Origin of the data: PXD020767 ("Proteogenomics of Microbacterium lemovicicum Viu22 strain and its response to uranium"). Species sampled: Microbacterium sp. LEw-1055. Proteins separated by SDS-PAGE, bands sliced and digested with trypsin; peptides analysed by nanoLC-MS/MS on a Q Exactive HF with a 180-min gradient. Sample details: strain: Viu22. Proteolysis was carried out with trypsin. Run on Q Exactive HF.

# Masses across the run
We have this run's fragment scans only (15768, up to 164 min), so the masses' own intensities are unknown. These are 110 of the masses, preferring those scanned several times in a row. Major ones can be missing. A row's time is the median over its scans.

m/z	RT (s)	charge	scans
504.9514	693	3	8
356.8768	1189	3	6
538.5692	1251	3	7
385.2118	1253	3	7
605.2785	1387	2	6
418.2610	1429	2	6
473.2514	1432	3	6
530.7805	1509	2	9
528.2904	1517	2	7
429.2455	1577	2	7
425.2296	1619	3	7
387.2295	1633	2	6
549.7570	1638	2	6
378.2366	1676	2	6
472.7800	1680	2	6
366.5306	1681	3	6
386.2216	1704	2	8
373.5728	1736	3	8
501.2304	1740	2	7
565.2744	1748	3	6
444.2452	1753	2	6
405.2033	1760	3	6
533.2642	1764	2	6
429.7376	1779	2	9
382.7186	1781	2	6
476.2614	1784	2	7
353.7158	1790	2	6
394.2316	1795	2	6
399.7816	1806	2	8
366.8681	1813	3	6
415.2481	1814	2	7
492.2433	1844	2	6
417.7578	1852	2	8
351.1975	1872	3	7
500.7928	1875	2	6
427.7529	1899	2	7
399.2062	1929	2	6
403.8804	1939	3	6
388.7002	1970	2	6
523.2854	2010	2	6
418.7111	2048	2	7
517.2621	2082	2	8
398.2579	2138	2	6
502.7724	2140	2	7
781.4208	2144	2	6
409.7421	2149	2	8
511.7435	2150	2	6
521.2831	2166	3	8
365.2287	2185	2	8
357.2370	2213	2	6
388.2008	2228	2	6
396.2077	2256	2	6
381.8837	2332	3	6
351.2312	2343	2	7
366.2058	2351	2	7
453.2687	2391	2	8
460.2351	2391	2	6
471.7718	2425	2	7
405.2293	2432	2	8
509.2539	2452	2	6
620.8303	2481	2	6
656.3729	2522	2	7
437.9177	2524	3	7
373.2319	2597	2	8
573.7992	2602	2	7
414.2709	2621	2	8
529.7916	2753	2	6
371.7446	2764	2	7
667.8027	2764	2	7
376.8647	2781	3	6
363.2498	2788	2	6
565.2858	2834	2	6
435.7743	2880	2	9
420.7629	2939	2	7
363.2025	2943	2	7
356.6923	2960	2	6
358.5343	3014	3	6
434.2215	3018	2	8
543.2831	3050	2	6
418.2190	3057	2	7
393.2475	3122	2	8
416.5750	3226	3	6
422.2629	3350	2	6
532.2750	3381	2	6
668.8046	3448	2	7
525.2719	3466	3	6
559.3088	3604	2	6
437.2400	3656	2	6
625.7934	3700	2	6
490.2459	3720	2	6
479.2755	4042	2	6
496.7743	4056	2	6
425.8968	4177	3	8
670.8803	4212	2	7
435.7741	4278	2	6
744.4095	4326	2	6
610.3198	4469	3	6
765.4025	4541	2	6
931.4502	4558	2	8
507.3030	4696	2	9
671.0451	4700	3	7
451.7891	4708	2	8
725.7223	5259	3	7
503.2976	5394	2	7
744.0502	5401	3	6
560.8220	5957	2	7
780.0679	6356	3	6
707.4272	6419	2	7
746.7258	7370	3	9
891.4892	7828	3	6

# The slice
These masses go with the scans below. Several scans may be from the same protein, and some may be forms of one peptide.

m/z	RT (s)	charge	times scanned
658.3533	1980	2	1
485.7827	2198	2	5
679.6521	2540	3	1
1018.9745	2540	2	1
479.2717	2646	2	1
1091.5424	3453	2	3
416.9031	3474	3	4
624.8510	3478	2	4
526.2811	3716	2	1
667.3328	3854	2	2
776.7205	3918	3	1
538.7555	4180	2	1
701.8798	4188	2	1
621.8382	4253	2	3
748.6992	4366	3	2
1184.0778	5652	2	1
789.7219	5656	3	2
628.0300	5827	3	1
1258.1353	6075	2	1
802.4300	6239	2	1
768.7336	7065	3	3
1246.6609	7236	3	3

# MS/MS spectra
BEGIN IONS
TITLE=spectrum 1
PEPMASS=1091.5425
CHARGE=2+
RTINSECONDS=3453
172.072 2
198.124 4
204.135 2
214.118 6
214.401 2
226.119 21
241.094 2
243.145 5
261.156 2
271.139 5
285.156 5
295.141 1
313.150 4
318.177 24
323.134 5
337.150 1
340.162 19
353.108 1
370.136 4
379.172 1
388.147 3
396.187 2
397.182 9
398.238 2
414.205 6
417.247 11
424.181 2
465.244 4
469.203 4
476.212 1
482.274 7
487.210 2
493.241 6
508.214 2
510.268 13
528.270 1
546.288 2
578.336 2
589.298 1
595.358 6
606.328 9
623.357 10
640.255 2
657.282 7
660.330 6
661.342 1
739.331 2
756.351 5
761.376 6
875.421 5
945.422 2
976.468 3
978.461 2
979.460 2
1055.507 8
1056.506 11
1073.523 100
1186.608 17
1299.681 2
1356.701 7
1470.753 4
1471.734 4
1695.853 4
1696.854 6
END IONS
Assigned peaks: y2 +GK (204.135); y3 +G (261.156); y4 +G (318.177); y5 +V (417.247); y6 +E (546.288); y7 +N (660.330); y8 +T (761.376); y9 +N (875.421); y10 +T (976.468); y11 +P (1073.523); y12 +I (1186.608); y13 +L (1299.681); y14 +G (1356.701); y15 +N (1470.753); y17 +PQ (1695.853); b2 +VN (214.118); b3 +G (271.139); b5 +SE (487.210); y6-18 (528.270); y11-18 (1055.507); y11-17 (1056.506); b4-18 (340.162); b5-18 (469.203); b10-18 (978.461); b10-17 (979.460); a3 (243.145); internal-NG (172.072); internal-PQ-28 (198.124); internal-PQ (226.119); internal-NGL (285.156); internal-PTN-18 (295.141); internal-PTN (313.150); internal-NGSE (388.147); internal-PQNG (397.182); internal-NGLI (398.238); internal-PQNGL (510.268); internal-PTNTNE (657.282); y17 isotope (1696.854)
Sequence: VNGSEPQNGLIPTNTNEVGGGK - 99%

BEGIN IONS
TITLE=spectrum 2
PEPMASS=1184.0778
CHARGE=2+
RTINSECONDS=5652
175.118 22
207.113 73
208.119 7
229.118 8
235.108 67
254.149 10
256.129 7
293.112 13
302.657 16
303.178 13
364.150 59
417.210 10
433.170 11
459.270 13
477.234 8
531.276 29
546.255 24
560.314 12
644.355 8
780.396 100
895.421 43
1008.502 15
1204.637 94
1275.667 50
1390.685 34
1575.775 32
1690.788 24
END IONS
Assigned peaks: y1 +R (175.118); y2 +Q (303.178); y4 +GV (459.270); y5 +T (560.314); y7 +GY (780.396); y8 +D (895.421); y9 +I (1008.502); y11 +PV (1204.637); y12 +A (1275.667); y13 +D (1390.685); y15 +GQ (1575.775); y16 +D (1690.788); b2 +AY (235.108); b3 +E (364.150); b4 +L (477.234); b5-18 (546.255); a2 (207.113); internal-LD (229.118); internal-YE (293.112)
Sequence: AYELSLDGQDAPVIDGYTGVQR - 99%

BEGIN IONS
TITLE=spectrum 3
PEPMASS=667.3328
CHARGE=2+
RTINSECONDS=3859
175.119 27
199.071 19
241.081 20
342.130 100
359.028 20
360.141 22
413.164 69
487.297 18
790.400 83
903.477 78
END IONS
Assigned peaks: y1 +R (175.119); y4 +QIA (487.297); y7 +STD (790.400); y8 +L (903.477); b3 +[Acetyl]-TDT (360.141); b2-18 (241.081); b3-18 (342.130); b4-18 (413.164)
Sequence: [Acetyl]-TDTALSTDQIAR - 90%

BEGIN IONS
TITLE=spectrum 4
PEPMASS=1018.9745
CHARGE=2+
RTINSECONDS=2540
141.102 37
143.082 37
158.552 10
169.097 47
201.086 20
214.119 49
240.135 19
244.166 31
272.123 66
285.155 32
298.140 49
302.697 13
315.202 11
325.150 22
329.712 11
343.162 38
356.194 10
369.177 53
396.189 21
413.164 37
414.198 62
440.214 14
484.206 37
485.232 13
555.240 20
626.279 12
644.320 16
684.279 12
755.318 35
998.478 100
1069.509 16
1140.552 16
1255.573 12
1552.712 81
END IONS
Assigned peaks: y2 +PK (244.166); y3 +A (315.202); y6 +EAE (644.320); y10 (998.478); y11 +A (1069.509); y12 +A (1140.552); y13 +D (1255.573); y16 +PAE (1552.712); b2 +AA (143.082); b3 +A (214.119); b4 +E (343.162); b5 +A (414.198); b6 +A (485.232); b4-18 (325.150); b5-18 (396.189); internal-AP-28 (141.102); internal-AP (169.097); internal-AE (201.086); internal-AAP (240.135); internal-AAE (272.123); internal-PAE (298.140); internal-EAAP (369.177); internal-PAED (413.164); internal-PAEDA (484.206); internal-PAEDAA (555.240)
Sequence: AAAEAAPAEDAAPAADEAEAPK - 99%

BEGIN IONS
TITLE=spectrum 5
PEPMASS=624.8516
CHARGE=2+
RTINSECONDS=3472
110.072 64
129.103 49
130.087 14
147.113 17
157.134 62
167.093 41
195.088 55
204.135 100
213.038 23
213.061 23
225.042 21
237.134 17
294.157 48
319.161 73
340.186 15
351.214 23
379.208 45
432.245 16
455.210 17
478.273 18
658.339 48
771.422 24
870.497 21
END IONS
Assigned peaks: y1 +K (147.113); y2 +G (204.135); y3 +N[Deamidated] (319.161); y4 +L (432.245); y6 +PE (658.339); y7 +L (771.422); y8 +V (870.497); b4 (379.208); b5 +V (478.273); y1-18 (129.103); y1-17 (130.087); a2 (157.134); a4 (351.214); internal-GH-28 (167.093); internal-GH (195.088); internal-HV (237.134); internal-GHV (294.157); internal-LPE (340.186); internal-PELN[Deamidated] (455.210); immonium H (110.072)
Sequence: AIGHVLPELN[Deamidated]GK - 99%

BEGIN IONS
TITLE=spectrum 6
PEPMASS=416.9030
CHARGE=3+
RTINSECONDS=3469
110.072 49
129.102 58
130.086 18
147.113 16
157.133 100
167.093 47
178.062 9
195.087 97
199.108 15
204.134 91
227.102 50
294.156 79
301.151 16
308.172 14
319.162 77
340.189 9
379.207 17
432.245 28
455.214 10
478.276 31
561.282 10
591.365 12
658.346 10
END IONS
The same neutral mass as scan 5, at another charge and at about the same time. Shared peaks include scan 5's b4, b5, y1, y2, y3, y4 and y6.
Assigned peaks: y1 +K (147.113); y2 +G (204.134); y3 +N[Deamidated] (319.162); y4 +L (432.245); y5 +E (561.282); y6 +P (658.346); b4 (379.207); b5 +V (478.276); b6 +L (591.365); y1-18 (129.102); y1-17 (130.086); y3-18 (301.151); a2 (157.133); internal-GH-28 (167.093); internal-GH (195.087); internal-PE-28 (199.108); internal-PE (227.102); internal-GHV (294.156); internal-IGH (308.172); internal-LPE (340.189); internal-PELN[Deamidated] (455.214); immonium H (110.072)
Sequence: AIGHVLPELN[Deamidated]GK - 99%

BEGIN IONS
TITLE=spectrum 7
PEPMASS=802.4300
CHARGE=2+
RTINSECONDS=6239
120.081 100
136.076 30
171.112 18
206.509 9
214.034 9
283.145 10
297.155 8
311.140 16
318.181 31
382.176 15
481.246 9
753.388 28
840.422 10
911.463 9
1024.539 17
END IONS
Assigned peaks: y7 (753.388); y8 +S (840.422); y9 +A (911.463); y10 +I (1024.539); b2 +VA (171.112); b3 +F (318.181); b4 +Y (481.246); internal-FY-28 (283.145); internal-PAGA (297.155); internal-FY (311.140); internal-AFY (382.176); immonium F (120.081); immonium Y (136.076)
Sequence: VAFYVIASPAGAYFK - 99%

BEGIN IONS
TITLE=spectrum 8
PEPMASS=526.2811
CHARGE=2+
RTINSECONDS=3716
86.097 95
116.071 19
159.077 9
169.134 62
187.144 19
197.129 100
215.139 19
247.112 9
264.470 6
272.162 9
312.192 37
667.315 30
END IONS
Assigned peaks: y7 (667.315); b2 +TG (159.077); b3 +L (272.162); immonium L/I (86.097)
Sequence: TGLIGFGSSGR - 90%

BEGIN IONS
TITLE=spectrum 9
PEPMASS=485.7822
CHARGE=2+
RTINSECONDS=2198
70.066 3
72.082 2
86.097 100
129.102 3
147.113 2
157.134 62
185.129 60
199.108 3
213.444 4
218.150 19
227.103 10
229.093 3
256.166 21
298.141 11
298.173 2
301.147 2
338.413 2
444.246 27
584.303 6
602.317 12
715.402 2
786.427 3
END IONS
Assigned peaks: y1 +K (147.113); y2 +A (218.150); y4 +PE (444.246); y6 +GT (602.317); y7 +I (715.402); b2 +LA (185.129); b3 +A (256.166); y1-18 (129.102); y6-18 (584.303); a2 (157.134); internal-TP (199.108); internal-PE (227.103); internal-PEA (298.141); immonium P (70.066); immonium L/I (86.097)
Sequence: LAAIGTPEAK - 99%

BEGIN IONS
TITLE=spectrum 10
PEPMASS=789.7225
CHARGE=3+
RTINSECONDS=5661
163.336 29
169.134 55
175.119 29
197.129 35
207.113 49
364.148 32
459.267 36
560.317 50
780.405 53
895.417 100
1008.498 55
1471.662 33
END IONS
The same neutral mass as scan 2, in a different charge state and at about the same time. Recurring here: scan 2's b3, y1, y4, y5, y7, y8 and y9.
Assigned peaks: y1 +R (175.119); y4 +GVQ (459.267); y5 +T (560.317); y7 +GY (780.405); y8 +D (895.417); y9 +I (1008.498); b3 +AYE (364.148); a2 (207.113); internal-PV-28 (169.134); internal-PV (197.129)
Sequence: AYELSLDGQDAPVIDGYTGVQR - 90%

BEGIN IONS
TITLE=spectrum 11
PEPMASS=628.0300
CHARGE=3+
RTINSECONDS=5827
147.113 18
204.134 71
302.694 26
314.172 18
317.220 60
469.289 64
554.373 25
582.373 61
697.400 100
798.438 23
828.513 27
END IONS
Assigned peaks: y1 +K (147.113); y2 +G (204.134); y3 +L (317.220); y8 (828.513); b5 (469.289); b6 +L (582.373); b7 +D (697.400); b8 +T (798.438); a6 (554.373); internal-ALE (314.172)
Sequence: RALAGLDTQQALEVVLGK - 90%

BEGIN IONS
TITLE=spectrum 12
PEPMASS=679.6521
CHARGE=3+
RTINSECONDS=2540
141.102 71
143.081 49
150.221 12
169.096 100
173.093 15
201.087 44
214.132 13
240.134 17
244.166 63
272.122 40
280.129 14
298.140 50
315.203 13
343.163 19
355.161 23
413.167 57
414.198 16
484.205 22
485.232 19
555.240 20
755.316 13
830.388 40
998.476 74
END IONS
The same neutral mass as scan 4, in a different charge state and at about the same time. The peaks in common include that scan's b2, b4, b5, b6, y2, y3 and y10.
Assigned peaks: y2 +PK (244.166); y3 +A (315.203); y8 (830.388); y10 +PA (998.476); b2 +AA (143.081); b4 +AE (343.163); b5 +A (414.198); b6 +A (485.232); internal-AAP (240.134); internal-AAE (272.122); internal-PAE-18 (280.129); internal-PAE (298.140); internal-DAAP (355.161); internal-PAED (413.167); internal-PAEDA (484.205); internal-PAEDAA (555.240)
Sequence: AAAEAAPAEDAAPAADEAEAPK - 90%

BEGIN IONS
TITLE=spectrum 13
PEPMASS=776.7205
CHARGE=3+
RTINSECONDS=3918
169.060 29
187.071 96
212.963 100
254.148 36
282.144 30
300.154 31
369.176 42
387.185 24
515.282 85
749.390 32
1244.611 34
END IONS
Assigned peaks: y5 (515.282); y7 +PH (749.390); b2 +EG (187.071); b3 +L (300.154); b2-18 (169.060); b3-18 (282.144); internal-PAEA (369.176); internal-DGTI (387.185)
Sequence: EGLADGTIDIVATDHAPHPAEAK - 60%
Protein: Dihydroorotase (pyrC, A0A147F4X9, Microbacterium testaceum), if the peptide is right

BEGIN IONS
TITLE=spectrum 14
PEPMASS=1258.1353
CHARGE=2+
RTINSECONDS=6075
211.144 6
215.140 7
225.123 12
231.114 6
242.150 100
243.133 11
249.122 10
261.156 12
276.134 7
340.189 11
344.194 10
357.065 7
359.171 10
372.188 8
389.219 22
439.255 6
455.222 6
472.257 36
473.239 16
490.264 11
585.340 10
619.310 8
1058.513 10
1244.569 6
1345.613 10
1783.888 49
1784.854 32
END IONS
Assigned peaks: y2 +NK (261.156); y8 (1058.513); y10 +AD (1244.569); y11 +T (1345.613); y15 (1783.888); b2 +IQ (242.150); b3 +F (389.219); b4 +T (490.264); b2-17 (225.123); b3-17 (372.188); b4-18 (472.257); b4-17 (473.239); b5-18 (585.340); internal-PL (211.144); internal-TI (215.140); internal-FT-18 (231.114); internal-IE (243.133); internal-FT (249.122); internal-QF (276.134); internal-IEP (340.189); internal-PLEV (439.255)
Sequence: IQFTIEPLEVTADKTYEFENK - 90%

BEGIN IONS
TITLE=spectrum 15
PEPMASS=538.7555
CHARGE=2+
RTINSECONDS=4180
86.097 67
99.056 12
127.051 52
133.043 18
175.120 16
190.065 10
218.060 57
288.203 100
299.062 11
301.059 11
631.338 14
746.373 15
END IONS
Assigned peaks: y1 +R (175.120); y2 +L (288.203); y5 +IDD (631.338); y6 +D (746.373); b2 +C[Carbamidomethyl]G (218.060); a1 (133.043); a2 (190.065); immonium L/I (86.097)
Sequence: C[Carbamidomethyl]GIDIDDLR - 99%
Protein: Alpha-1,4 glucan phosphorylase (DC432_02100, A0A2T7WWS5, Microbacterium testaceum)

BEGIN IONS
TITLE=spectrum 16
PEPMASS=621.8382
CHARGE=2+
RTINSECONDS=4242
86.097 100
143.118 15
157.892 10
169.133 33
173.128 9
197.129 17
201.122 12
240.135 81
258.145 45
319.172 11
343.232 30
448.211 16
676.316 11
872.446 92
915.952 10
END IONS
Assigned peaks: y3 +SGR (319.172); y4 +E (448.211); y6 +ID (676.316); y8 +PV (872.446); b2 +IS (201.122); b3 +G (258.145); b3-18 (240.135); a2 (173.128); internal-PV-28 (169.133); internal-PV (197.129); immonium L/I (86.097)
Sequence: ISGLPVIDESGR - 99%

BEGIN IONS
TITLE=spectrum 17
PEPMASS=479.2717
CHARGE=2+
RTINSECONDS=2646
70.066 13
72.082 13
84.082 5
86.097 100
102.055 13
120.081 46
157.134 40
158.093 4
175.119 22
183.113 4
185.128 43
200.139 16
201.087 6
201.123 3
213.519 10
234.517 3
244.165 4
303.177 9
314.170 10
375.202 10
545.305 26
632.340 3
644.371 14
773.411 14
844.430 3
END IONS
Assigned peaks: y1 +R (175.119); y3 +AE (375.202); y5 +GL (545.305); y6 +V (644.371); y7 +E (773.411); b2 +LA (185.128); b3 +E (314.170); y1-17 (158.093); a2 (157.134); internal-AE (201.087); immonium V (72.082); immonium L/I (86.097); immonium E (102.055)
Sequence: LAEVGLAER - 99%

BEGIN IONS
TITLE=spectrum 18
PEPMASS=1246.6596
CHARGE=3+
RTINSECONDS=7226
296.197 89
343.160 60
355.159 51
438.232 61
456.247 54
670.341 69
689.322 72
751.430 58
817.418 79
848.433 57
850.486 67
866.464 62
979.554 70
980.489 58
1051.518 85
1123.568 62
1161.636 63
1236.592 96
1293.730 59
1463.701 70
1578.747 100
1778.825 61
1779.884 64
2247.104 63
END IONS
Assigned peaks: y7 (689.322); y8 +K (817.418); y9 +Y (980.489); y10 +A (1051.518); y12 +NA (1236.592); y14 +QV (1463.701); y15 +D (1578.747); y22^2 (1123.568); b3 +VPV (296.197); b8 (751.430); b12-18 (1161.636); internal-VDQ (343.160); internal-PAEG (355.159); internal-PTGSI (456.247)
Sequence: VPVPTGSIVDLTIVTPAEGLTVDQVNAAYKEAAADGR - 90%

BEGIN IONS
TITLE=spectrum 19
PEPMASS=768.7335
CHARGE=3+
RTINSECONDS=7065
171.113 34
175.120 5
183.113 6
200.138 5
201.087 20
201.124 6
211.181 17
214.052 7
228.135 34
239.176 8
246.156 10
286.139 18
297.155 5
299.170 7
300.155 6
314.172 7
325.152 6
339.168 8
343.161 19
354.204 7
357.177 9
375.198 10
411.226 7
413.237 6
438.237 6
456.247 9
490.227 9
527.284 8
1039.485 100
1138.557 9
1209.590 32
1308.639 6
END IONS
Assigned peaks: y1 +R (175.120); y2 +A (246.156); y3 +E (375.198); y4 +D (490.227); y9 (1039.485); y10 +V (1138.557); y11 +A (1209.590); b2 +GL (171.113); b3 +G (228.135); b4 +D (343.161); b5 +L (456.247); b4-18 (325.152); b5-18 (438.237); a3 (200.138); internal-AE (201.087); internal-LGD (286.139); internal-QVA (299.170); internal-AEV (300.155); internal-LAE (314.172); internal-EVQ-18 (339.168); internal-EVQ (357.177); internal-DLLA (413.237)
Sequence: GLGDLLAEVQVAVPSHLDDEAR - 99%

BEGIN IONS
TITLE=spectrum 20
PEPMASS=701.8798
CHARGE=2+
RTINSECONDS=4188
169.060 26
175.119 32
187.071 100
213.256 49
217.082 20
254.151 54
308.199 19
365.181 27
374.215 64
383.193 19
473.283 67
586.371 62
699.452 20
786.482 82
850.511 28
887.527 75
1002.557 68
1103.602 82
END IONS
Assigned peaks: y1 +R (175.119); y3 +AQ (374.215); y4 +V (473.283); y5 +I (586.371); y6 +L (699.452); y7 +S (786.482); y8 +T (887.527); y9 +D (1002.557); y10 +T (1103.602); b2 +EG (187.071); b2-18 (169.060); b4-18 (383.193); internal-TD (217.082)
Sequence: EGITDTSLIVAQR - 99%

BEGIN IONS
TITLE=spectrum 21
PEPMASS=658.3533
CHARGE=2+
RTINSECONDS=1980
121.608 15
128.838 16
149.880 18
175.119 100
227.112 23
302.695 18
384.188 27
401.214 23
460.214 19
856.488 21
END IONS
Assigned peaks: y1 +R (175.119); y3 +PE (401.214); y7 (856.488); b4 (460.214); y3-17 (384.188); b2-17 (227.112)
Sequence: SRTDLQTLPER - 90%

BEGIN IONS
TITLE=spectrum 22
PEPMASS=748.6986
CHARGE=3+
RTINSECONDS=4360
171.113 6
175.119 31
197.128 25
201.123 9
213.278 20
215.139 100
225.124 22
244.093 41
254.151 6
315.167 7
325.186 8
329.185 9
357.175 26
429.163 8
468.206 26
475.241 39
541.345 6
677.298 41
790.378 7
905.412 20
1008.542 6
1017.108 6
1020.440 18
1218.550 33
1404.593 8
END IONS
Assigned peaks: y1 +R (175.119); y3 +YH (475.241); y5 +SD (677.298); y6 +I (790.378); y7 +D (905.412); y8 +D (1020.440); y10 +PT (1218.550); y12 +AD (1404.593); b2-18 (225.124); b5-18 (468.206); b10-18 (1008.542); a2 (215.139); internal-LG (171.113); internal-IS (201.123); internal-GAD (244.093); internal-KAD (315.167); internal-LGAD (357.175); internal-DPTD (429.163)
Sequence: ELGADLIKADPTDDISDYHR - 90%

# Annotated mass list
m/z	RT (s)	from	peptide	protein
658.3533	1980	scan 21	SRTDLQTLPER	-
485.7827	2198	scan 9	LAAIGTPEAK	-
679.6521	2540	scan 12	AAAEAAPAEDAAPAADEAEAPK	-
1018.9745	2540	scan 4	AAAEAAPAEDAAPAADEAEAPK	-
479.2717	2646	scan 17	LAEVGLAER	-
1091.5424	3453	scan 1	VNGSEPQNGLIPTNTNEVGGGK	-
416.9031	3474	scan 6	AIGHVLPELN[Deamidated]GK	-
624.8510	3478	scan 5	AIGHVLPELN[Deamidated]GK	-
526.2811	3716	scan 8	TGLIGFGSSGR	-
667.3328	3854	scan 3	[Acetyl]-TDTALSTDQIAR	-
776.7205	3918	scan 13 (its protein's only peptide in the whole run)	EGLADGTIDIVATDHAPHPAEAK (uncertain)	pyrC, if the peptide is right (rests on one peptide)
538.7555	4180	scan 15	C[Carbamidomethyl]GIDIDDLR	Alpha-1,4 glucan phosphorylase (A0A2T7WWS5)
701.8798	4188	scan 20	EGITDTSLIVAQR	-
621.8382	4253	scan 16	ISGLPVIDESGR	-
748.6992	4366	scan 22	ELGADLIKADPTDDISDYHR	-
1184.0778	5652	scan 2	AYELSLDGQDAPVIDGYTGVQR	-
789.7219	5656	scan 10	AYELSLDGQDAPVIDGYTGVQR	-
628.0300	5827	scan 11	RALAGLDTQQALEVVLGK	-
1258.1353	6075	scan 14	IQFTIEPLEVTADKTYEFENK	-
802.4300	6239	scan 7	VAFYVIASPAGAYFK	-
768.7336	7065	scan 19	GLGDLLAEVQVAVPSHLDDEAR	-
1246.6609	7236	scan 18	VPVPTGSIVDLTIVTPAEGLTVDQVNAAYKEAAADGR	-